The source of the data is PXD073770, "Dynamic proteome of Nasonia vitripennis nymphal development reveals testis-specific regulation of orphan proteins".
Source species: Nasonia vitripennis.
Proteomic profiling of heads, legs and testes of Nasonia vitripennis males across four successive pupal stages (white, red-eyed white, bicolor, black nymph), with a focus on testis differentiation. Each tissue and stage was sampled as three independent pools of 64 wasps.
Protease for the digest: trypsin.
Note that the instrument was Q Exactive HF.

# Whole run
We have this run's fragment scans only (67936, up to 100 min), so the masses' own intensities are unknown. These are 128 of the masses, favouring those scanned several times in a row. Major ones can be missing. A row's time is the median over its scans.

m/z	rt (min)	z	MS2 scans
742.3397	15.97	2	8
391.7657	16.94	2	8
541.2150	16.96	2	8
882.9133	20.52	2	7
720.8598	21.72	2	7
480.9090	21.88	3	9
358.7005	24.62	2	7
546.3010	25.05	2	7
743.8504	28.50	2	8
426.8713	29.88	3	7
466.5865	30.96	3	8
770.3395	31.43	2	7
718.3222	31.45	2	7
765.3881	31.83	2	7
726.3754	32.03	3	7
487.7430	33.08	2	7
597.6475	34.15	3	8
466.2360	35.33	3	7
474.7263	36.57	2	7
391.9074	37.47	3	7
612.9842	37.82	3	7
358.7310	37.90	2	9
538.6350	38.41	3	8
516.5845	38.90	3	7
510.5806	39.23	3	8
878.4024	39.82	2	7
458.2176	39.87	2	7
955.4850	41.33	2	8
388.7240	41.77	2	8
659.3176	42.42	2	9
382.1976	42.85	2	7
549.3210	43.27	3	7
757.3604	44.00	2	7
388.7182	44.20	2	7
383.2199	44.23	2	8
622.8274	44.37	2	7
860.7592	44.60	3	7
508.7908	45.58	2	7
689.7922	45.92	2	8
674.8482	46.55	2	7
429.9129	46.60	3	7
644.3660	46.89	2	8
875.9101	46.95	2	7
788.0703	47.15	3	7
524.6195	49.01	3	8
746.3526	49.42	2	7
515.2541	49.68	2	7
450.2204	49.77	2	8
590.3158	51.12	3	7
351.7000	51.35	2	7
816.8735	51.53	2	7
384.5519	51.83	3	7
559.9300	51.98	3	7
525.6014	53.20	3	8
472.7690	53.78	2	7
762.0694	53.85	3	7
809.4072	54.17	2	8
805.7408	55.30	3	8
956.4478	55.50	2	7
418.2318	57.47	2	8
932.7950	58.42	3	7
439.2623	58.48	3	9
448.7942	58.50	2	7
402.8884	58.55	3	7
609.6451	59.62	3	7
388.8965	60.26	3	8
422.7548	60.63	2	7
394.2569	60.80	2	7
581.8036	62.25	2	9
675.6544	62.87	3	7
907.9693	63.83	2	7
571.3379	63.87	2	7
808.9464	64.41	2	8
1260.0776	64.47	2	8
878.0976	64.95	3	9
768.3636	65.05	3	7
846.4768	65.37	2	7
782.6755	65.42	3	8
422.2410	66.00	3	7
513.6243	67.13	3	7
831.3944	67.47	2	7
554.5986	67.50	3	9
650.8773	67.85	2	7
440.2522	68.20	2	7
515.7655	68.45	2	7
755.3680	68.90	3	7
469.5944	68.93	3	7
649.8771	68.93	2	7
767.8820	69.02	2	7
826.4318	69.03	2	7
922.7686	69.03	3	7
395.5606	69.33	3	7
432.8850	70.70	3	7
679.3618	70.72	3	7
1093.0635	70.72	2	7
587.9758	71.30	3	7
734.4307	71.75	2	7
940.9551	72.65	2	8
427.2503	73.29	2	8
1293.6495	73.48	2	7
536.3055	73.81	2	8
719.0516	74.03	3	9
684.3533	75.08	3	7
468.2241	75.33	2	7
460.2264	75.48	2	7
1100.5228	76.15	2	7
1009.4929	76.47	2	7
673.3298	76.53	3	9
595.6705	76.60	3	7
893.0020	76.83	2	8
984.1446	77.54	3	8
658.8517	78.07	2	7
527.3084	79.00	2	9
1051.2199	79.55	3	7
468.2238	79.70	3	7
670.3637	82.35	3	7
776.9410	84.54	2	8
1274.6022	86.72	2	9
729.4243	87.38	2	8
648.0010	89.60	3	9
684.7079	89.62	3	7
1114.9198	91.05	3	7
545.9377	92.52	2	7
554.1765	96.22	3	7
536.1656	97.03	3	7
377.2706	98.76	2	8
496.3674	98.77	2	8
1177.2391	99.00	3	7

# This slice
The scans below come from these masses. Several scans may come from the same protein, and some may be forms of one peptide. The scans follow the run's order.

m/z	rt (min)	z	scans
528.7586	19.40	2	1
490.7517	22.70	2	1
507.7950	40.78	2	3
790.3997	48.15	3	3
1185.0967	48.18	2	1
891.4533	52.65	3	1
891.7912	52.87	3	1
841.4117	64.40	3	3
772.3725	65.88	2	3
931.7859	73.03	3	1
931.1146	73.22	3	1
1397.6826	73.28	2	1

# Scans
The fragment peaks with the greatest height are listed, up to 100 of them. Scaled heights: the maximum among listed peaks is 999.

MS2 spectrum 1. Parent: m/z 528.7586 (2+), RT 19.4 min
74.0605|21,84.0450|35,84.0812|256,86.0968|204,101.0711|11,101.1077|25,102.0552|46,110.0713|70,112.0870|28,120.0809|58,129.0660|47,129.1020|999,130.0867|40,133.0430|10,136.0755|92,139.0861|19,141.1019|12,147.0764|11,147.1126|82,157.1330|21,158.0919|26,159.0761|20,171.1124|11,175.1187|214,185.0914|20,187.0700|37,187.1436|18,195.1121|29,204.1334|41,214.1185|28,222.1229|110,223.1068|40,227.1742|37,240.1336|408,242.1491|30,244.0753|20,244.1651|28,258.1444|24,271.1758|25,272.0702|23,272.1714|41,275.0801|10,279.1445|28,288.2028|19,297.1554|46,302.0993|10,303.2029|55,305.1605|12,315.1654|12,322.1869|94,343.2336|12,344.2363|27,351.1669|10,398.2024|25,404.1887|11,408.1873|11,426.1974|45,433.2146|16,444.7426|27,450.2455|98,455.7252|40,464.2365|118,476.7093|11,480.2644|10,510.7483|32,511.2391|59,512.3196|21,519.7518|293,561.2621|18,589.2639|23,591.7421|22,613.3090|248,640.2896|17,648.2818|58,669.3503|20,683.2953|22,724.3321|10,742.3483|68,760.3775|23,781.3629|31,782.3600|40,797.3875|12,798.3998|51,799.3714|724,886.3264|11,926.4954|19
Suggested sequence: EKGEYQFR
Est. probability: 0.99
Source protein: non-specific serine/threonine protein kinase (A0A7M7T6N7)
Assignments: 799.3714 [y6+]; 240.1336 [b2-H2O+]; 519.7518 [precursor-H2O++]; 84.0812 [imm. K-NH3]; 613.3090 [y4+]; 175.1187 [y1+]; 464.2365 [y7++]; 450.2455 [y3+]; 322.1869 [y2+]; 136.0755 [imm. Y]; 742.3483 [y5+]; 120.0809 [imm. F]; 297.1554 [b3-H2O+]; 102.0552 [a1+]; 426.1974 [b4-H2O+]; 455.7252 [y7-NH3++]; 187.0700 [GE internal]; 84.0450 [imm. E-H2O]; 781.3629 [y6-H2O+]; 112.0870 [imm. R-NH3]; 158.0919 [y1-NH3+]; 101.1077 [imm. K]; 258.1444 [b2+]; 589.2639 [b5-H2O+]; 159.0761 [GE-CO internal]; 433.2146 [y3-NH3+]; 315.1654 [b3+]; 305.1605 [y2-NH3+]; 101.0711 [imm. Q]

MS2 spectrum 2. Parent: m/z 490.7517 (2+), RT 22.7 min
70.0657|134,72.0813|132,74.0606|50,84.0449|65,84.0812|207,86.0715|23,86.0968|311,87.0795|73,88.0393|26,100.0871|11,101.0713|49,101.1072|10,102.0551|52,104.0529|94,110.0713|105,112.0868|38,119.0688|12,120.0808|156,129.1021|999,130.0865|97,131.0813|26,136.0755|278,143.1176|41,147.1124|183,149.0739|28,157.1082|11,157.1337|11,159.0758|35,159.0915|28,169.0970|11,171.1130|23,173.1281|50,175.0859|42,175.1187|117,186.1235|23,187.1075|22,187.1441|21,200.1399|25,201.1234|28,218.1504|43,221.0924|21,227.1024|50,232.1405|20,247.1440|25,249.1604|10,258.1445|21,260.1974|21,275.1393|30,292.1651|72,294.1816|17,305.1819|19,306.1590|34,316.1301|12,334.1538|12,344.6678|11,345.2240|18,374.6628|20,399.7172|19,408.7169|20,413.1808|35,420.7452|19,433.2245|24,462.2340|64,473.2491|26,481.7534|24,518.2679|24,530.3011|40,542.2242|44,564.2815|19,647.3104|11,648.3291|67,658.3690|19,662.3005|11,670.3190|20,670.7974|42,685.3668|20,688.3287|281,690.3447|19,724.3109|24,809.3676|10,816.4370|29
Suggested sequence: YKPEWEK at M+1
Est. probability: 0.95
Source protein: non-specific serine/threonine protein kinase (A0A7M7T6N7)
Assignments: 129.1021 [y1-H2O+]; 688.3287 [y5+]; 136.0755 [imm. Y]; 84.0812 [imm. K-NH3]; 147.1124 [y1+]; 70.0657 [imm. P]; 130.0865 [y1-NH3+]; 292.1651 [b2+]; 84.0449 [imm. E-H2O]; 462.2340 [y3+]; 102.0551 [imm. E]; 542.2242 [PEWE internal]; 413.1808 [PEW internal]; 275.1393 [b2-NH3+]; 159.0915 [imm. W]; 258.1445 [y2-H2O+]; 408.7169 [y6++]; 670.3190 [y5-H2O+]; 344.6678 [y5++]; 101.1072 [imm. K]

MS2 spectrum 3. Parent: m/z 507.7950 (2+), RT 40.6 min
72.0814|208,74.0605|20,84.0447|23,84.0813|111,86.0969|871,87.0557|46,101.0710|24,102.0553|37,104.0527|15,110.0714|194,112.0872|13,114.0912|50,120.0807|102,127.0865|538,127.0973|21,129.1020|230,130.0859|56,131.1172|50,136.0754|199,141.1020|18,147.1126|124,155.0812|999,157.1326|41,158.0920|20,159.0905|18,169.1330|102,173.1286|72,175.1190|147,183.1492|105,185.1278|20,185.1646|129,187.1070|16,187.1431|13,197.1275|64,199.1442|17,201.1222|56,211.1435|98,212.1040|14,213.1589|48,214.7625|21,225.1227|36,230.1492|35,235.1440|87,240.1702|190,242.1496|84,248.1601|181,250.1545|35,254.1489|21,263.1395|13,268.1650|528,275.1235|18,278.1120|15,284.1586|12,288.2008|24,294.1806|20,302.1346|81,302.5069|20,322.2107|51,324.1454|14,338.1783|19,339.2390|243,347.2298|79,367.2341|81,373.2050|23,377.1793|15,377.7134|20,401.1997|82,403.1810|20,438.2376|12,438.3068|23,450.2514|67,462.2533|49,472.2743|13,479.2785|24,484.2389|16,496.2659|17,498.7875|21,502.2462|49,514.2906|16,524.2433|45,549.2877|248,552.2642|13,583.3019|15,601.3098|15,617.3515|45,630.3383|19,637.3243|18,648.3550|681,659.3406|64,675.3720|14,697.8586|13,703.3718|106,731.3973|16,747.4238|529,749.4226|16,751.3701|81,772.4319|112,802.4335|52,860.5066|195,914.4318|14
Suggested sequence: GPLVVSDVTK
Est. probability: 0.99
Source protein: non-specific serine/threonine protein kinase (A0A7M7T6N7)
Assignments: 155.0812 [b2+]; 86.0969 [imm. L/I]; 648.3550 [y6+]; 127.0865 [a2+]; 747.4238 [y7+]; 268.1650 [b3+]; 549.2877 [y5+]; 339.2390 [a4+]; 129.1020 [y1-H2O+]; 72.0814 [imm. V]; 860.5066 [y8+]; 240.1702 [a3+]; 248.1601 [y2+]; 185.1646 [LV-CO internal]; 147.1126 [y1+]; 84.0813 [imm. K-NH3]; 183.1492 [PL-CO internal]; 211.1435 [PL internal]; 401.1997 [VVSD internal]; 302.1346 [VSD internal]; 367.2341 [b4+]; 347.2298 [y3+]; 173.1286 [VT-CO internal]; 130.0859 [y1-NH3+]; 201.1222 [VT internal]; 462.2533 [y4+]; 213.1589 [LV internal]; 230.1492 [y2-H2O+]; 250.1545 [b3-H2O+]; 479.2785 [y9++]; 498.7875 [precursor-H2O++]; 403.1810 [SDVT internal]; 74.0605 [imm. T]; 630.3383 [y6-H2O+]; 199.1442 [VV internal]; 187.1070 [VS internal]; 749.4226 [b8-H2O+]

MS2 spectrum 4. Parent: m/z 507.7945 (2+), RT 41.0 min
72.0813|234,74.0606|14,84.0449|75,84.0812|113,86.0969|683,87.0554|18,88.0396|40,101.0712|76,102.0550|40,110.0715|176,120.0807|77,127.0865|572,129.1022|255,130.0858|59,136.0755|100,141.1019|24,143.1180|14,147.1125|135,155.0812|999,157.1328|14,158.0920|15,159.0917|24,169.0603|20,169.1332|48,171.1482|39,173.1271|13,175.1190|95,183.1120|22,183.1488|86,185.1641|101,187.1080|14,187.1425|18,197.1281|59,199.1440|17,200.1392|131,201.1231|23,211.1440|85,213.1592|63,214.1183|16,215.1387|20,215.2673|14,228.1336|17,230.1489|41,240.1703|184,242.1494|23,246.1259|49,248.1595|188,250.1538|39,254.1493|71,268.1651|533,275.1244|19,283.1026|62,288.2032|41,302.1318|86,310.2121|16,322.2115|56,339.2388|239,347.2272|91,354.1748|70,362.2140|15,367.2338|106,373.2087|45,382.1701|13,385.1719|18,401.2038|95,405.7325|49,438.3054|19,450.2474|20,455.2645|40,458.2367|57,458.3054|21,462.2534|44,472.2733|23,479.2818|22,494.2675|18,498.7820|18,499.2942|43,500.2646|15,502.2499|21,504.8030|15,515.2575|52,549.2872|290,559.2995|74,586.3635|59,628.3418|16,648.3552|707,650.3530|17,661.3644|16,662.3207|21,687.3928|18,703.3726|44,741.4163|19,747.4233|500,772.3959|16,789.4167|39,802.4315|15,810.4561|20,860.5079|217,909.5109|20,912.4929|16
Same precursor as scan 3 and at about the same time. The peaks in common include scan 3's y2+, y3+, y4+, y5+, y6+, y7+, y8+ and y9++.
Suggested sequence: GPLVVSDVTK
Est. probability: 0.99
Source protein: non-specific serine/threonine protein kinase (A0A7M7T6N7)
Assignments: 155.0812 [b2+]; 648.3552 [y6+]; 86.0969 [imm. L/I]; 127.0865 [a2+]; 268.1651 [b3+]; 747.4233 [y7+]; 549.2872 [y5+]; 129.1022 [y1-H2O+]; 339.2388 [a4+]; 72.0813 [imm. V]; 860.5079 [y8+]; 248.1595 [y2+]; 240.1703 [a3+]; 147.1125 [y1+]; 84.0812 [imm. K-NH3]; 367.2338 [b4+]; 185.1641 [LV-CO internal]; 401.2038 [VVSD internal]; 347.2272 [y3+]; 183.1488 [PL-CO internal]; 302.1318 [VSD internal]; 211.1440 [PL internal]; 213.1592 [LV internal]; 130.0858 [y1-NH3+]; 462.2534 [y4+]; 230.1489 [y2-H2O+]; 88.0396 [imm. D]; 250.1538 [b3-H2O+]; 171.1482 [VV-CO internal]; 201.1231 [VT internal]; 183.1120 [VT-H2O internal]; 479.2818 [y9++]; 650.3530 [b7-H2O+]; 199.1440 [VV internal]; 310.2121 [PLV internal]; 74.0606 [imm. T]; 187.1080 [VS internal]; 173.1271 [VT-CO internal]

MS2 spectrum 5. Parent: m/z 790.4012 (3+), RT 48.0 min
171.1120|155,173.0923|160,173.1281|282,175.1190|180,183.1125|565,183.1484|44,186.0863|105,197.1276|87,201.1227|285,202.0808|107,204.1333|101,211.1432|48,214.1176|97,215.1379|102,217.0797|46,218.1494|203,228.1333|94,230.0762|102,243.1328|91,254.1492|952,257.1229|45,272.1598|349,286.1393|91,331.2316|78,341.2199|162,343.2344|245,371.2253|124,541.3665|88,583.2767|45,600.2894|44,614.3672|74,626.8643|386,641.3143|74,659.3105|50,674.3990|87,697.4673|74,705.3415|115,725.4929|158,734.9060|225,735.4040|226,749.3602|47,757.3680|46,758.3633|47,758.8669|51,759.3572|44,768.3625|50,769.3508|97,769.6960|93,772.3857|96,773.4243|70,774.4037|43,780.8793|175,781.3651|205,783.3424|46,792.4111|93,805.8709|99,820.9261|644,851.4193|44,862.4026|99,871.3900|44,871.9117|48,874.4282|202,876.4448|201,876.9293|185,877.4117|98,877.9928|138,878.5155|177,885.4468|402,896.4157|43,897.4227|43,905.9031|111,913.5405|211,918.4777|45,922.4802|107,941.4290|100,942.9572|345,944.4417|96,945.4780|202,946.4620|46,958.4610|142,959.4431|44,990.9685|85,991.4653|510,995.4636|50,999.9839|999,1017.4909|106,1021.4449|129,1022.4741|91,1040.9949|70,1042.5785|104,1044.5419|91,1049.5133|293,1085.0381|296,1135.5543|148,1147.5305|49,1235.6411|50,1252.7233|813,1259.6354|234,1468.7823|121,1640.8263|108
Suggested sequence: VTAVNDEGDSEPLESERPIIAK
Est. probability: 0.99
Source protein: non-specific serine/threonine protein kinase (A0A7M7T6N7)
Assignments: 999.9839 [y18++]; 254.1492 [b3-H2O+]; 1252.7233 [y11+]; 820.9261 [y15++]; 183.1125 [b2-H2O+]; 991.4653 [y18-NH3++]; 885.4468 [y16++]; 626.8643 [y11++]; 272.1598 [b3+]; 942.9572 [y17++]; 1085.0381 [y20++]; 1049.5133 [y19++]; 201.1227 [b2+]; 173.1281 [a2+]; 343.2344 [a4+]; 735.4040 [y13++ iso1]; 734.9060 [y13++]; 913.5405 [y8+]; 218.1494 [y2+]; 876.4448 [y16-H2O++]; 876.9293 [y16-NH3++]; 173.0923 [TA internal]; 171.1120 [AV internal]; 1135.5543 [y21++]; 371.2253 [b4+]; 1468.7823 [y13+]; 905.9031 [b17-H2O++]; 1640.8263 [y15+]; 202.0808 [ND-CO internal]; 1042.5785 [y9+]; 230.0762 [ND internal]; 215.1379 [LE-CO internal]; 214.1176 [VN internal]; 792.4111 [y14++]; 243.1328 [LE internal]; 541.3665 [y5+]; 990.9685 [y18-H2O++]; 331.2316 [y3+]; 697.4673 [y6+]; 1040.9949 [y19-NH3++]; 768.3625 [b8-H2O+]; 211.1432 [PL internal]; 757.3680 [y21+++]; 217.0797 [SE internal]; 583.2767 [b6-NH3+]; 600.2894 [b6+]; 183.1484 [PL-CO internal]

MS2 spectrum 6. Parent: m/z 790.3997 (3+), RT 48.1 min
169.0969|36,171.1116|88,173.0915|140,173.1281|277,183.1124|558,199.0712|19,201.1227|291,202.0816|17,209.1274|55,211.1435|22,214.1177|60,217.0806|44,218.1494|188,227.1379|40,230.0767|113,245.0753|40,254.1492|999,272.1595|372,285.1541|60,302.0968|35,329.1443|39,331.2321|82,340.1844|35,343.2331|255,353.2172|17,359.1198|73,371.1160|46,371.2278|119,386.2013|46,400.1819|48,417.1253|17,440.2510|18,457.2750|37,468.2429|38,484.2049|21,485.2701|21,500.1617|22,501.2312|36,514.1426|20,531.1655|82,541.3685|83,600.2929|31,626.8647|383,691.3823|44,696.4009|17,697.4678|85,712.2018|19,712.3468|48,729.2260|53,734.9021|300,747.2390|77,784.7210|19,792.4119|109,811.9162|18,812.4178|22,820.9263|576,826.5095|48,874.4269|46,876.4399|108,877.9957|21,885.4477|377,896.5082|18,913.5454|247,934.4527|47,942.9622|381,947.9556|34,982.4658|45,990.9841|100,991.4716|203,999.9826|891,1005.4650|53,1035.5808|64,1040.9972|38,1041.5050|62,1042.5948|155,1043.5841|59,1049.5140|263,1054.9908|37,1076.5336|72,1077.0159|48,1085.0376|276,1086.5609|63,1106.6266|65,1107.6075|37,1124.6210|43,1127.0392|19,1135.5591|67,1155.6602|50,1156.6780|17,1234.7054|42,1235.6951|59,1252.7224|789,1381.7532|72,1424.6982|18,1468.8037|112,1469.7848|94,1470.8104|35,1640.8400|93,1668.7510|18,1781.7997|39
The same precursor as scan 5 and at about the same time. Shared peaks include scan 5's y15+, y15++, y16++, y17++, y18++, y19++, y20++ and y21++.
Suggested sequence: VTAVNDEGDSEPLESERPIIAK
Est. probability: 0.99
Source protein: non-specific serine/threonine protein kinase (A0A7M7T6N7)
Assignments: 254.1492 [b3-H2O+]; 999.9826 [y18++]; 1252.7224 [y11+]; 820.9263 [y15++]; 183.1124 [b2-H2O+]; 626.8647 [y11++]; 942.9622 [y17++]; 885.4477 [y16++]; 272.1595 [b3+]; 734.9021 [y13++]; 201.1227 [b2+]; 173.1281 [a2+]; 1085.0376 [y20++]; 1049.5140 [y19++]; 343.2331 [a4+]; 913.5454 [y8+]; 991.4716 [y18-NH3++]; 218.1494 [y2+]; 1042.5948 [y9+]; 173.0915 [TA internal]; 371.2278 [b4+]; 230.0767 [ND internal]; 1468.8037 [y13+]; 792.4119 [y14++]; 876.4399 [y16-H2O++]; 990.9841 [y18-H2O++]; 1640.8400 [y15+]; 171.1116 [AV internal]; 697.4678 [y6+]; 541.3685 [y5+]; 331.2321 [y3+]; 359.1198 [NDE internal]; 1381.7532 [y12+]; 1135.5591 [y21++]; 1041.5050 [y19-NH3++ iso1]; 285.1541 [AVN internal]; 214.1177 [VN internal]; 1235.6951 [y11-NH3+]; 1155.6602 [y10+]; 826.5095 [y7+]; 400.1819 [AVND internal]; 934.4527 [y17-NH3++]; 386.2013 [TAVN internal]; 691.3823 [y12++]; 217.0806 [SE internal]; 1234.7054 [y11-H2O+]; 245.0753 [DE internal]; 329.1443 [VND internal]; 468.2429 [b5-NH3+]; 1040.9972 [y19-NH3++]; 457.2750 [y8++]; 302.0968 [DEG internal]; 340.1844 [EPL internal]; 600.2929 [b6+]; 211.1435 [PL internal]; 812.4178 [y15-NH3++]; 485.2701 [b5+]; 199.0712 [SE-H2O internal]; 1127.0392 [y21-NH3++]; 784.7210 [precursor-NH3+++]; 811.9162 [y15-H2O++]; 896.5082 [y8-NH3+]; 202.0816 [ND-CO internal]; 417.1253 [DEGD internal]; 353.2172 [b4-H2O+]

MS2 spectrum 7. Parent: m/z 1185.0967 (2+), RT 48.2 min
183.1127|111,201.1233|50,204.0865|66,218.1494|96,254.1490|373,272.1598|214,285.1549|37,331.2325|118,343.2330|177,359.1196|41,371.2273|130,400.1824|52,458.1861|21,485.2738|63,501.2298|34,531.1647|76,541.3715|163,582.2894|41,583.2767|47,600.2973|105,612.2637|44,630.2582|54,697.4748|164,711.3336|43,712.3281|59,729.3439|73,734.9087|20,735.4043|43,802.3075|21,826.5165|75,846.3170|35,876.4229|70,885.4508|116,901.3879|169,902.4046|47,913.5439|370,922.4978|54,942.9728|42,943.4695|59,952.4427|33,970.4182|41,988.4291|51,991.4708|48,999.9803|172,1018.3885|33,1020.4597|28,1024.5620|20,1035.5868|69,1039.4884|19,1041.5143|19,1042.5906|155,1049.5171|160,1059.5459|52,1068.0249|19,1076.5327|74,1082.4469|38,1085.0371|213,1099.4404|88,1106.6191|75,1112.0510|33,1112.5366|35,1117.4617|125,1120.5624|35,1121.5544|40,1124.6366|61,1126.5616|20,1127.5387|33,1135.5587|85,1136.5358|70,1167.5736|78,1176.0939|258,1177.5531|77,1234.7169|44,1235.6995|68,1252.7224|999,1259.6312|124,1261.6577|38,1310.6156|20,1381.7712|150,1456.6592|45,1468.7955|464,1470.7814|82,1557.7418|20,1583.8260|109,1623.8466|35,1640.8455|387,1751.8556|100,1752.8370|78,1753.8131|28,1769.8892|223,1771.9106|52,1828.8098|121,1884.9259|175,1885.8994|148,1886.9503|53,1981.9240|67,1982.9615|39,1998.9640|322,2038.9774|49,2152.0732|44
The same neutral mass as scan 6, in a different charge state and at about the same time. The peaks in common include scan 6's y13++, y15+, y16++, y17++, y18++, y19++, y20++ and y21++.
Suggested sequence: VTAVNDEGDSEPLESERPIIAK
Est. probability: 0.99
Source protein: non-specific serine/threonine protein kinase (A0A7M7T6N7)
Assignments: 1252.7224 [y11+]; 1468.7955 [y13+]; 1640.8455 [y15+]; 254.1490 [b3-H2O+]; 913.5439 [y8+]; 1998.9640 [y18+]; 1176.0939 [precursor-H2O++]; 1769.8892 [y16+]; 272.1598 [b3+]; 1085.0371 [y20++]; 343.2330 [a4+]; 1884.9259 [y17+]; 999.9803 [y18++]; 901.3879 [b9+]; 697.4748 [y6+]; 541.3715 [y5+]; 1049.5171 [y19++]; 1042.5906 [y9+]; 1381.7712 [y12+]; 371.2273 [b4+]; 1117.4617 [b11+]; 1828.8098 [b17+]; 331.2325 [y3+]; 885.4508 [y16++]; 183.1127 [b2-H2O+]; 1583.8260 [y14+]; 600.2973 [b6+]; 1751.8556 [y16-H2O+]; 218.1494 [y2+]; 1099.4404 [b11-H2O+]; 1135.5587 [y21++]; 1752.8370 [y16-NH3+]; 826.5165 [y7+]; 1076.5327 [b20++]; 729.3439 [b7+]; 1235.6995 [y11-NH3+]; 1981.9240 [y18-NH3+]; 485.2738 [b5+]; 712.3281 [b7-NH3+]; 943.4695 [y17++ iso1]; 400.1824 [AVND internal]; 988.4291 [b10+]; 201.1233 [b2+]; 2038.9774 [b19+]; 991.4708 [y18-NH3++]; 583.2767 [b6-NH3+]; 1456.6592 [b14+]; 2152.0732 [b20+]; 1234.7169 [y11-H2O+]; 711.3336 [b7-H2O+]; 942.9728 [y17++]; 359.1196 [NDE internal]; 582.2894 [b6-H2O+]; 970.4182 [b10-H2O+]; 285.1549 [AVN internal]; 1623.8466 [y15-NH3+]; 1112.0510 [b21++]; 458.1861 [VNDE internal]; 1126.5616 [y21-H2O++]; 734.9087 [y13++]; 1024.5620 [y9-H2O+]; 1068.0249 [b20-NH3++]

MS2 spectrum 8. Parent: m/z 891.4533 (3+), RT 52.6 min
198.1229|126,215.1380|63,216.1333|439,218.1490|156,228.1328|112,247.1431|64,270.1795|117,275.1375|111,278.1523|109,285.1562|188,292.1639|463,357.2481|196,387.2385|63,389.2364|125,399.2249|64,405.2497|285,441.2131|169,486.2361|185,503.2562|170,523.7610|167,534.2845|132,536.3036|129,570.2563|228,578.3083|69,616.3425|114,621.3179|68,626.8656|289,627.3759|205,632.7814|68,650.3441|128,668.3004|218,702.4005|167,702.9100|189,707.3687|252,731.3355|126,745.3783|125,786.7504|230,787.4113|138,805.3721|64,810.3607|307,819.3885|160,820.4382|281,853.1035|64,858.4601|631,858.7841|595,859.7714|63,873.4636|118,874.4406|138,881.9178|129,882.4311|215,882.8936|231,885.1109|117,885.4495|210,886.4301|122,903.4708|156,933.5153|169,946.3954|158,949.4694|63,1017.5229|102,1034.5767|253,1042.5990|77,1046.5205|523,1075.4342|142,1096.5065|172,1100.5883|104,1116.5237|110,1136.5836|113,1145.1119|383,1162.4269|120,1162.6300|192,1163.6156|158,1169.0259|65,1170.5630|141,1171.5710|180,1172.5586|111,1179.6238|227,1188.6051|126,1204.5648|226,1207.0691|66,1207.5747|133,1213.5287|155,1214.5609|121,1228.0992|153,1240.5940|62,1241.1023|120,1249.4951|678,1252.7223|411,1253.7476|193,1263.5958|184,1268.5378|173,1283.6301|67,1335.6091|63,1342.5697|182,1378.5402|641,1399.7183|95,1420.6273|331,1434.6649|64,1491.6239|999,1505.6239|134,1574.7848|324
Against scan 5, this peptide measures about 303.16 Da heavier. Recurring here: that scan's y2+, y9+, y11+, y11++ and y16++.
Suggested sequence: FRVTAVNDEGDSEPLESERPIIAK
Est. probability: 0.90
Source protein: non-specific serine/threonine protein kinase (A0A7M7T6N7)
Assignments: 1252.7223 [y11+]; 1420.6273 [b13+]; 626.8656 [y11++]; 405.2497 [y7-NH3++]; 1204.5648 [b11+]; 885.4495 [y16++]; 1171.5710 [b21++]; 903.4708 [b8+]; 218.1490 [y2+]; 1228.0992 [b22++]; 886.4301 [b8-NH3+]; 1042.5990 [y9+]

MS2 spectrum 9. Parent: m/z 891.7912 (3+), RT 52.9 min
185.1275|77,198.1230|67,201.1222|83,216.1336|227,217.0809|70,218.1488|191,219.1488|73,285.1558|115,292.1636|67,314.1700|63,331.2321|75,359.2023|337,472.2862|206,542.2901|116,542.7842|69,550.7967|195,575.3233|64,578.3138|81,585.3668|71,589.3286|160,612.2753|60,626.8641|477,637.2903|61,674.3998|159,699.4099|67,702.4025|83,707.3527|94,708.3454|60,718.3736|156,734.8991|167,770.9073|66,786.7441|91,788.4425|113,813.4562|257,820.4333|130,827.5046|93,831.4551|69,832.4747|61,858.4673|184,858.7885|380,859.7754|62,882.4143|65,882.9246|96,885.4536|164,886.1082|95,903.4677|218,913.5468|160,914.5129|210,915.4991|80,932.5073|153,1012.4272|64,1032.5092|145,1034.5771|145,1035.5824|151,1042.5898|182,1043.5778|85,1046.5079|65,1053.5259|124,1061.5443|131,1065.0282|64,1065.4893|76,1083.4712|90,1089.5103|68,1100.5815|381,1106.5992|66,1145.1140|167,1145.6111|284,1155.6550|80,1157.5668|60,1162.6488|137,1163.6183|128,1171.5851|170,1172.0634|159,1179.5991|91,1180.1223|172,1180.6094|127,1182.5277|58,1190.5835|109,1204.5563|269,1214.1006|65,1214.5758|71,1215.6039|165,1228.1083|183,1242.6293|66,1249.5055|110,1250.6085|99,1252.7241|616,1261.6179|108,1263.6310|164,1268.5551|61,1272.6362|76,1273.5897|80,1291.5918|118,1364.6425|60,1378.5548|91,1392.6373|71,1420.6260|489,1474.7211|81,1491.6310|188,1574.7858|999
Suggested sequence: FRVTAVNDEGDSEPLESERPIIAK at M+1
Est. probability: 0.99
Source protein: non-specific serine/threonine protein kinase (A0A7M7T6N7)
Assignments: 1252.7241 [y11+]; 1420.6260 [b13+]; 626.8641 [y11++]; 1204.5563 [b11+]; 903.4677 [b8+]; 218.1488 [y2+]; 1228.1083 [b22++]; 1042.5898 [y9+]; 1171.5851 [b21++]; 734.8991 [y13++]; 885.4536 [y16++]; 1263.6310 [b23++]; 913.5468 [y8+]; 674.3998 [b6+]; 1032.5092 [b9+]; 1291.5918 [b12+]; 285.1558 [AVN internal]; 788.4425 [b7+]; 201.1222 [y2-NH3+]; 1155.6550 [y10+]; 1273.5897 [b12-H2O+]; 331.2321 [y3+]; 1392.6373 [a13+]; 575.3233 [b5+]; 637.2903 [b12-H2O++]

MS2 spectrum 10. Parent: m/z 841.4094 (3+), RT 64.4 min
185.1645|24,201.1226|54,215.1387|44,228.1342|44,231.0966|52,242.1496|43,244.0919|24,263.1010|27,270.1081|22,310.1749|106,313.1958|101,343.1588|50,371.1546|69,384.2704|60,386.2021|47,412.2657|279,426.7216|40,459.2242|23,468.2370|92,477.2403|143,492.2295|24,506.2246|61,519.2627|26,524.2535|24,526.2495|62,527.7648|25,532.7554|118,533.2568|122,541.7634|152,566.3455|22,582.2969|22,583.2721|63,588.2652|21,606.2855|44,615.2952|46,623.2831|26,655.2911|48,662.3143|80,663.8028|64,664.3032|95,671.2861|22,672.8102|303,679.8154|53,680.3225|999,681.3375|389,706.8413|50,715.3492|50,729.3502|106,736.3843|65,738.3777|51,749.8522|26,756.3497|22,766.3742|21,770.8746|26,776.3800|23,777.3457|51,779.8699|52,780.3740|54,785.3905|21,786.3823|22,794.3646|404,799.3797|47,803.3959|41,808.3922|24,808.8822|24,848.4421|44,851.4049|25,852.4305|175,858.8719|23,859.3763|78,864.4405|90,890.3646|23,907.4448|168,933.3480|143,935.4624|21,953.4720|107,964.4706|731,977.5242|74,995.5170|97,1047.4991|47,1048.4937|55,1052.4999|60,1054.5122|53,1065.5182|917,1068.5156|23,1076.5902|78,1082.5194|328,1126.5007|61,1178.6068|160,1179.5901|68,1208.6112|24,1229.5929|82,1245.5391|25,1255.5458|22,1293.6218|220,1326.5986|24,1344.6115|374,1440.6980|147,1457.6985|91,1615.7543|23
Suggested sequence: VGRVPGDGNTEFDITGLNPGSEYK
Est. probability: 0.99
Source protein: non-specific serine/threonine protein kinase (A0A7M7T6N7)
Assignments: 680.3225 [y6+]; 1065.5182 [y10+]; 964.4706 [y9+]; 794.3646 [y7+]; 1344.6115 [b13+]; 1082.5194 [b11+]; 672.8102 [b13++]; 412.2657 [b4+]; 1293.6218 [y12+]; 852.4305 [b9+]; 907.4448 [y8+]; 1178.6068 [y11+]; 541.7634 [b11++]; 1440.6980 [y13+]; 477.2403 [b10++]; 533.2568 [y10++]; 532.7554 [b11-H2O++]; 953.4720 [b10+]; 310.1749 [y2+]; 729.3502 [b14++]; 313.1958 [b3+]; 664.3032 [b13-NH3++]; 468.2370 [b10-H2O++]; 1457.6985 [b14+]; 1229.5929 [b12+]; 662.3143 [y6-H2O+]; 371.1546 [PGSE internal]; 663.8028 [b13-H2O++]; 583.2721 [y5+]; 526.2495 [y4+]; 384.2704 [a4+]; 1048.4937 [y10-NH3+]; 780.3740 [b15++ iso1]; 231.0966 [TE internal]; 779.8699 [b15++]; 738.3777 [b8+]; 777.3457 [y7-NH3+]; 386.2021 [TGLN internal]; 799.3797 [b16-H2O++]; 1047.4991 [y10-H2O+]; 615.2952 [b12++]; 228.1342 [LN internal]; 215.1387 [IT internal]; 606.2855 [b12-H2O++]; 426.7216 [b9++]; 263.1010 [FD internal]; 770.8746 [b15-H2O++]; 808.3922 [b16++]; 1326.5986 [b13-H2O+]; 524.2535 [y10-H2O++]; 1615.7543 [b16+]; 776.3800 [y14-H2O++]; 270.1081 [PGD internal]; 566.3455 [b6+]; 935.4624 [b10-H2O+]

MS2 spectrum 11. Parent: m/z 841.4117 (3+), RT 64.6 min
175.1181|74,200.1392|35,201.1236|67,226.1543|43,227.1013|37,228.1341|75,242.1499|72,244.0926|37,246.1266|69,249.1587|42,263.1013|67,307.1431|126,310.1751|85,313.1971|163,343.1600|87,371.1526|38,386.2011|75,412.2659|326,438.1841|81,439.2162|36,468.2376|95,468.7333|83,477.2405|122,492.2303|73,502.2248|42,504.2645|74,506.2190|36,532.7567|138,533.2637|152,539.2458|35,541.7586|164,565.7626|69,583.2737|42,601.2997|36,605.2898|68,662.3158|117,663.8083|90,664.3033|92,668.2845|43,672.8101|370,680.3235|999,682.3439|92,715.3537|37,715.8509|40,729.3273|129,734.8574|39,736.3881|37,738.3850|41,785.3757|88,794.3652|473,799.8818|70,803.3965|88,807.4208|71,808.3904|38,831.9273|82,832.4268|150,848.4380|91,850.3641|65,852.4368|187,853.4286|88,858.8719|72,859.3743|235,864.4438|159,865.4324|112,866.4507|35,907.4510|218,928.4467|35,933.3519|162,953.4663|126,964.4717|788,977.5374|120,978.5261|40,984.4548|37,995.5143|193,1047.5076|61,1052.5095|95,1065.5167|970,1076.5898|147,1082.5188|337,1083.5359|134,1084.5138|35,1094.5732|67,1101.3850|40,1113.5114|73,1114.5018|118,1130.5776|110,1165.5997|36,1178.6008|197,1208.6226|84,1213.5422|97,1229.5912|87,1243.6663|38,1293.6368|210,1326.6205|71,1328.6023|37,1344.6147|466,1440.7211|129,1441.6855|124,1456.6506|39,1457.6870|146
The same precursor as scan 10 and at about the same time. Recurring here: scan 10's y6+, y7+, y8+, y9+, y10+, y10++, y11+ and y12+.
Suggested sequence: VGRVPGDGNTEFDITGLNPGSEYK
Est. probability: 0.99
Source protein: non-specific serine/threonine protein kinase (A0A7M7T6N7)
Assignments: 680.3235 [y6+]; 1065.5167 [y10+]; 964.4717 [y9+]; 794.3652 [y7+]; 1344.6147 [b13+]; 672.8101 [b13++]; 1082.5188 [b11+]; 412.2659 [b4+]; 907.4510 [y8+]; 1293.6368 [y12+]; 1178.6008 [y11+]; 852.4368 [b9+]; 541.7586 [b11++]; 313.1971 [b3+]; 533.2637 [y10++]; 1457.6870 [b14+]; 532.7567 [b11-H2O++]; 953.4663 [b10+]; 477.2405 [b10++]; 662.3158 [y6-H2O+]; 468.2376 [b10-H2O++]; 664.3033 [b13-NH3++]; 663.8083 [b13-H2O++]; 785.3757 [y14++]; 1229.5912 [b12+]; 310.1751 [y2+]; 468.7333 [b10-NH3++]; 228.1341 [LN internal]; 386.2011 [TGLN internal]; 1326.6205 [b13-H2O+]; 799.8818 [b16-NH3++]; 263.1013 [FD internal]; 1047.5076 [y10-H2O+]; 583.2737 [y5+]; 738.3850 [b8+]; 808.3904 [b16++]; 371.1526 [PGSE internal]; 439.2162 [y3+]; 200.1392 [LN-CO internal]

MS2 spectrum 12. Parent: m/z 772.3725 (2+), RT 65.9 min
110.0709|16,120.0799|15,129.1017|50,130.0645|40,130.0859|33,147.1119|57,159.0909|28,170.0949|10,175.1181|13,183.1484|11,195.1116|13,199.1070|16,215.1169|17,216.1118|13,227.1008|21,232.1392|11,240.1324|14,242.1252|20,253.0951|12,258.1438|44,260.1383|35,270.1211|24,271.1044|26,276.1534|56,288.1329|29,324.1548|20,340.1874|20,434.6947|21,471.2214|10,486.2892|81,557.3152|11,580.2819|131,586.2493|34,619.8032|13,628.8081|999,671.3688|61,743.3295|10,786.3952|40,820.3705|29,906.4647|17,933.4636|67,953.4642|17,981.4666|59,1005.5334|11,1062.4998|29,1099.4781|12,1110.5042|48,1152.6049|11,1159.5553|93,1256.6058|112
Suggested sequence: WTPPEFDGGAPIEK
Est. probability: 0.99
Source protein: non-specific serine/threonine protein kinase (A0A7M7T6N7)
Assignments: 628.8081 [y12++]; 580.2819 [y11++]; 1256.6058 [y12+]; 1159.5553 [y11+]; 486.2892 [y4+]; 933.4636 [y9+]; 671.3688 [y7+]; 147.1119 [y1+]; 276.1534 [y2+]; 129.1017 [y1-H2O+]; 258.1438 [y2-H2O+]; 786.3952 [y8+]; 260.1383 [a2+]; 586.2493 [PPEFD internal]; 130.0859 [y1-NH3+]; 288.1329 [b2+]; 1062.4998 [y10+]; 159.0909 [imm. W]; 270.1211 [b2-H2O+]; 227.1008 [PE internal]; 324.1548 [PPE internal]; 340.1874 [PIE internal]; 199.1070 [TP internal]; 120.0799 [imm. F]; 195.1116 [PP internal]; 619.8032 [y12-H2O++]; 471.2214 [PPEF internal]

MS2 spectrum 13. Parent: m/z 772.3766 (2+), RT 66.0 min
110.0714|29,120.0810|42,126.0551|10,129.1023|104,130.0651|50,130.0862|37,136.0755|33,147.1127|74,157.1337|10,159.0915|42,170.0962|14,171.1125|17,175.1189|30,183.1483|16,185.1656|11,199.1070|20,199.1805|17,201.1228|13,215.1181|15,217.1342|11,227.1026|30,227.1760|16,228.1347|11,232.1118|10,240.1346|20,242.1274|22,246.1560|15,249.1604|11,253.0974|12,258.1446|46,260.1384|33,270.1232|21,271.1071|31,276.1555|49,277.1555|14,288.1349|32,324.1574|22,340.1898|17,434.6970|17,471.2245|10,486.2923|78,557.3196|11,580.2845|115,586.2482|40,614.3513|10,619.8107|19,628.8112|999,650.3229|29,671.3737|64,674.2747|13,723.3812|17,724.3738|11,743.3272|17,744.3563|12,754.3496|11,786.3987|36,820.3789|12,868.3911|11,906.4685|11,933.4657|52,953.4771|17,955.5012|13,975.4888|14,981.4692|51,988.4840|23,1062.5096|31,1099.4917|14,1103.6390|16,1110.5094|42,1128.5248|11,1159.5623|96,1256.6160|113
Same precursor as scan 12 and at about the same time. Shared peaks include scan 12's y7+, y8+, y9+, y10+, y11+, y11++, y12+ and y12++.
Suggested sequence: WTPPEFDGGAPIEK
Est. probability: 0.99
Source protein: non-specific serine/threonine protein kinase (A0A7M7T6N7)
Assignments: 628.8112 [y12++]; 580.2845 [y11++]; 1256.6160 [y12+]; 129.1023 [y1-H2O+]; 1159.5623 [y11+]; 486.2923 [y4+]; 147.1127 [y1+]; 671.3737 [y7+]; 933.4657 [y9+]; 276.1555 [y2+]; 258.1446 [y2-H2O+]; 159.0915 [imm. W]; 120.0810 [imm. F]; 586.2482 [PPEFD internal]; 130.0862 [y1-NH3+]; 786.3987 [y8+]; 260.1384 [a2+]; 288.1349 [b2+]; 1062.5096 [y10+]; 227.1026 [PE internal]; 324.1574 [PPE internal]; 270.1232 [b2-H2O+]; 199.1070 [TP internal]; 619.8107 [y12-H2O++]; 171.1125 [TP-CO internal]; 471.2245 [PPEF internal]; 614.3513 [y6+]

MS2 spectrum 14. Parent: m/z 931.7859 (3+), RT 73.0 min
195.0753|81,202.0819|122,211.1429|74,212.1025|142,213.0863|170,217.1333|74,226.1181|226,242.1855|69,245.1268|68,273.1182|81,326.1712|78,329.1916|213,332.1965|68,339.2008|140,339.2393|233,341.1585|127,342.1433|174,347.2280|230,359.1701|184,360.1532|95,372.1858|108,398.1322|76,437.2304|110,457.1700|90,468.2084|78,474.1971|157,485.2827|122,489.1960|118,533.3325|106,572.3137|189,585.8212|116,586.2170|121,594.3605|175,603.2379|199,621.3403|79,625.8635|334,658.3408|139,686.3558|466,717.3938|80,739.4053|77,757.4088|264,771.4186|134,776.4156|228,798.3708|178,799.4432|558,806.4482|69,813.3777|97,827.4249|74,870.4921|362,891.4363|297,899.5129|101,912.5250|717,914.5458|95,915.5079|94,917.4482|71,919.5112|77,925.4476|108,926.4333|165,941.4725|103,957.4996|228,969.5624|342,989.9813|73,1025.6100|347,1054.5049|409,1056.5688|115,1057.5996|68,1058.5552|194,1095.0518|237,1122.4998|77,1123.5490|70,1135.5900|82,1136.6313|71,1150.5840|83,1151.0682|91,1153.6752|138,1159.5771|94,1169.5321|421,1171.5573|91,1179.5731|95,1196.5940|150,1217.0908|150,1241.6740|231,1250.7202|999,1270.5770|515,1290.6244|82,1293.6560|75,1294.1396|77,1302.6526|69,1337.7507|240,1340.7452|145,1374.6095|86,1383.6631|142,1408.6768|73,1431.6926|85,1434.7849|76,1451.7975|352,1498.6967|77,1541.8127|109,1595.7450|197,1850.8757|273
Suggested sequence: NPFDEPLKPGTPDITDYDNESVSLK at M+2
Est. probability: 0.99
Source protein: non-specific serine/threonine protein kinase (A0A7M7T6N7)
Assignments: 1270.5770 [y11+]; 1169.5321 [y10+]; 1054.5049 [y9+]; 891.4363 [y8+]; 1850.8757 [y17+]; 1095.0518 [y20++]; 339.2393 [PLK internal]; 347.2280 [y3+]; 776.4156 [y7+]; 603.2379 [b5+]; 1595.7450 [y14+]; 359.1701 [b3+]; 798.3708 [y14++]; 594.3605 [PLKPGT internal]; 342.1433 [b3-NH3+]; 474.1971 [b4+]; 1196.5940 [b11+]; 1217.0908 [y22++]; 212.1025 [b2+]; 1383.6631 [y12+]; 341.1585 [b3-H2O+]; 586.2170 [b5-NH3+]; 489.1960 [PFDE internal]; 925.4476 [precursor-NH3+++]; 533.3325 [y5+]; 941.4725 [b8+]; 813.3777 [b7+]; 1179.5731 [b11-NH3+]; 360.1532 [PFD internal]; 1159.5771 [y21++]; 1151.0682 [y21-NH3++]; 457.1700 [b4-NH3+]; 1150.5840 [y21-H2O++]; 1290.6244 [y23++]; 195.0753 [b2-NH3+]; 468.2084 [PGTPD internal]; 326.1712 [PDI internal]; 1498.6967 [y13+]; 1293.6560 [b12+]; 1408.6768 [b13+]; 989.9813 [y18++]; 242.1855 [y2-H2O+]

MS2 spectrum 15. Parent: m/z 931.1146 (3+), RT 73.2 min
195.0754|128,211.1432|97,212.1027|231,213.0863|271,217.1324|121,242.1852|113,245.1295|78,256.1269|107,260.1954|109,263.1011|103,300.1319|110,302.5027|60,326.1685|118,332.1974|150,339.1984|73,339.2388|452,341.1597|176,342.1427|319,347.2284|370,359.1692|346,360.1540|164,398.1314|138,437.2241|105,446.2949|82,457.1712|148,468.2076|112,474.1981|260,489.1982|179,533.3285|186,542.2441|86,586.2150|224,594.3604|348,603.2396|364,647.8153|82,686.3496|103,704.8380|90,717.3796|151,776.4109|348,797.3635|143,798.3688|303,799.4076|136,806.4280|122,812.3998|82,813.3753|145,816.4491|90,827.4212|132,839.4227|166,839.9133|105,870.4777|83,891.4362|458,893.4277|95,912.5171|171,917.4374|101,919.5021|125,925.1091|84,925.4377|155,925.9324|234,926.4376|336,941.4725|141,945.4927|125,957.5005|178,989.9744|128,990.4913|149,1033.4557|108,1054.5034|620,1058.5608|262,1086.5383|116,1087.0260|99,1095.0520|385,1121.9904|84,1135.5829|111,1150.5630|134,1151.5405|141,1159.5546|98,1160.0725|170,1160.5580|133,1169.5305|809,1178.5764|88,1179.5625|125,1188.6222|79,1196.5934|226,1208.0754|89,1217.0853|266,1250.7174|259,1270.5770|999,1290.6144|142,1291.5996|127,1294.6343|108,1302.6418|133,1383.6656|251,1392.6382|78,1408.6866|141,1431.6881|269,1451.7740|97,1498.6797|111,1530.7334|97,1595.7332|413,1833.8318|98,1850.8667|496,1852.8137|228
Suggested sequence: NPFDEPLKPGTPDITDYDNESVSLK
Est. probability: 0.99
Source protein: non-specific serine/threonine protein kinase (A0A7M7T6N7)
Assignments: 1270.5770 [y11+]; 1169.5305 [y10+]; 1054.5034 [y9+]; 1850.8667 [y17+]; 891.4362 [y8+]; 339.2388 [PLK internal]; 1595.7332 [y14+]; 1095.0520 [y20++]; 347.2284 [y3+]; 603.2396 [b5+]; 594.3604 [PLKPGT internal]; 776.4109 [y7+]; 359.1692 [b3+]; 926.4376 [y17++ iso1]; 342.1427 [b3-NH3+]; 798.3688 [y14++]; 213.0863 [PD internal]; 1217.0853 [y22++]; 474.1981 [b4+]; 1383.6656 [y12+]; 925.9324 [y17++]; 212.1027 [b2+]; 1196.5934 [b11+]; 586.2150 [b5-NH3+]; 533.3285 [y5+]; 489.1982 [PFDE internal]; 341.1597 [b3-H2O+]; 360.1540 [PFD internal]; 925.4377 [precursor-NH3+++]; 457.1712 [b4-NH3+]; 813.3753 [b7+]; 1290.6144 [y23++]; 1408.6866 [b13+]; 941.4725 [b8+]; 1150.5630 [y21-H2O++]; 195.0754 [b2-NH3+]; 989.9744 [y18++]; 1179.5625 [b11-NH3+]; 217.1324 [PF-CO internal]; 326.1685 [PDI internal]; 1086.5383 [y20-NH3++]; 242.1852 [y2-H2O+]; 468.2076 [PGTPD internal]; 1498.6797 [y13+]; 260.1954 [y2+]; 256.1269 [PGT internal]; 437.2241 [y8-H2O++]; 263.1011 [FD internal]; 1833.8318 [y17-NH3+]; 211.1432 [PL internal]; 704.8380 [b13++]; 1208.0754 [y22-H2O++]; 1178.5764 [b11-H2O+]; 542.2441 [PDITD internal]; 925.1091 [precursor-H2O+++]; 446.2949 [y4+]; 245.1295 [PF internal]

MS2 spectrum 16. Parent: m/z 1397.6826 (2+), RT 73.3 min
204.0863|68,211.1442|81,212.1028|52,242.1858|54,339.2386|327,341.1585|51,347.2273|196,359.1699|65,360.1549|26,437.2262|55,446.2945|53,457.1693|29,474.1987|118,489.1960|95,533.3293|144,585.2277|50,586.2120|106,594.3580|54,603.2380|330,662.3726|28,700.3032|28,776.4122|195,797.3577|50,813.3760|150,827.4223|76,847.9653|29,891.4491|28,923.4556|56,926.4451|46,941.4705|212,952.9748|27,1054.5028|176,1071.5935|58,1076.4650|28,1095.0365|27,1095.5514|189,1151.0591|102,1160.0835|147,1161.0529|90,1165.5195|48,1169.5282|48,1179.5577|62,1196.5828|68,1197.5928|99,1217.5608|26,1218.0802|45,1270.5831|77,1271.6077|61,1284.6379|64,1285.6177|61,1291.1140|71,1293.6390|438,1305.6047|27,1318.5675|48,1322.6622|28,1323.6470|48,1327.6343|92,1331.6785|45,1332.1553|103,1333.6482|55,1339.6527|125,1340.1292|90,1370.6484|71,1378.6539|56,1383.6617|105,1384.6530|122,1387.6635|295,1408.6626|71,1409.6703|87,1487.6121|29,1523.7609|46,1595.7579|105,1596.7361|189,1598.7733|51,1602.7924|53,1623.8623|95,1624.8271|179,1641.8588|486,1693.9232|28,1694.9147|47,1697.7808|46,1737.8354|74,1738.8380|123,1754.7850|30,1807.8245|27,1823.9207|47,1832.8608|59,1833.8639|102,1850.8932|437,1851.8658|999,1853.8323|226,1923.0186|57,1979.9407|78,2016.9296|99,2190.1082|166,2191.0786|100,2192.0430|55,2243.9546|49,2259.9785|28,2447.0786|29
Suggested sequence: NPFDEPLKPGTPDITDYDNESVSLK at M+3
Est. probability: 0.98
Source protein: non-specific serine/threonine protein kinase (A0A7M7T6N7)
Assignments: 1293.6390 [b12+]; 1850.8932 [y17+]; 603.2380 [b5+]; 339.2386 [PLK internal]; 1387.6635 [precursor-NH3++]; 941.4705 [b8+]; 347.2273 [y3+]; 776.4122 [y7+]; 1095.5514 [b10+]; 1054.5028 [y9+]; 813.3760 [b7+]; 533.3293 [y5+]; 1738.8380 [b16+ iso1]; 474.1987 [b4+]; 586.2120 [b5-NH3+]; 1595.7579 [y14+]; 1383.6617 [y12+]; 1833.8639 [y17-NH3+]; 1151.0591 [y21-NH3++]; 1197.5928 [b11+ iso1]; 489.1960 [PFDE internal]; 1409.6703 [b13+ iso1]; 211.1442 [PL internal]; 1270.5831 [y11+]; 1737.8354 [b16+]; 1408.6626 [b13+]; 1196.5828 [b11+]; 359.1699 [b3+]; 1179.5577 [b11-NH3+]; 1832.8608 [y17-H2O+]; 923.4556 [b8-H2O+]; 594.3580 [PLKPGT internal]; 242.1858 [y2-H2O+]; 446.2945 [y4+]; 212.1028 [b2+]; 341.1585 [b3-H2O+]; 585.2277 [b5-H2O+]; 1169.5282 [y10+]; 457.1693 [b4-NH3+]; 891.4491 [y8+]; 700.3032 [b6+]; 662.3726 [y6+]; 1095.0365 [y20++]; 360.1549 [PFD internal]

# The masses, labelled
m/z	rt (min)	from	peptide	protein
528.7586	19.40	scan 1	EKGEYQFR	non-specific serine/threonine protein kinase (A0A7M7T6N7)
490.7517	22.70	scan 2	YKPEWEK at M+1	non-specific serine/threonine protein kinase (A0A7M7T6N7)
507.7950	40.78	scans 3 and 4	GPLVVSDVTK	non-specific serine/threonine protein kinase (A0A7M7T6N7)
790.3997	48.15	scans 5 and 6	VTAVNDEGDSEPLESERPIIAK	non-specific serine/threonine protein kinase (A0A7M7T6N7)
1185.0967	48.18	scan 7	VTAVNDEGDSEPLESERPIIAK	non-specific serine/threonine protein kinase (A0A7M7T6N7)
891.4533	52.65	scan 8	FRVTAVNDEGDSEPLESERPIIAK	non-specific serine/threonine protein kinase (A0A7M7T6N7)
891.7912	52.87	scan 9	FRVTAVNDEGDSEPLESERPIIAK at M+1	non-specific serine/threonine protein kinase (A0A7M7T6N7)
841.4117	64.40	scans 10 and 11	VGRVPGDGNTEFDITGLNPGSEYK	non-specific serine/threonine protein kinase (A0A7M7T6N7)
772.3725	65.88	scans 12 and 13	WTPPEFDGGAPIEK	non-specific serine/threonine protein kinase (A0A7M7T6N7)
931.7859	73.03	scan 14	NPFDEPLKPGTPDITDYDNESVSLK at M+2	non-specific serine/threonine protein kinase (A0A7M7T6N7)
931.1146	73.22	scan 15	NPFDEPLKPGTPDITDYDNESVSLK	non-specific serine/threonine protein kinase (A0A7M7T6N7)
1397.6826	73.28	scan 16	NPFDEPLKPGTPDITDYDNESVSLK at M+3	non-specific serine/threonine protein kinase (A0A7M7T6N7)

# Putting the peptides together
- Scans 1, 2, 3, 4, 5, 6, 7, 8, 9, 10, 11, 12, 13, 14, 15 and 16: 8 peptides of non-specific serine/threonine protein kinase (A0A7M7T6N7). These scans cover residues 3163-3172, 3208-3294, 3303-3309 and 3327-3334 of its 9453 residues.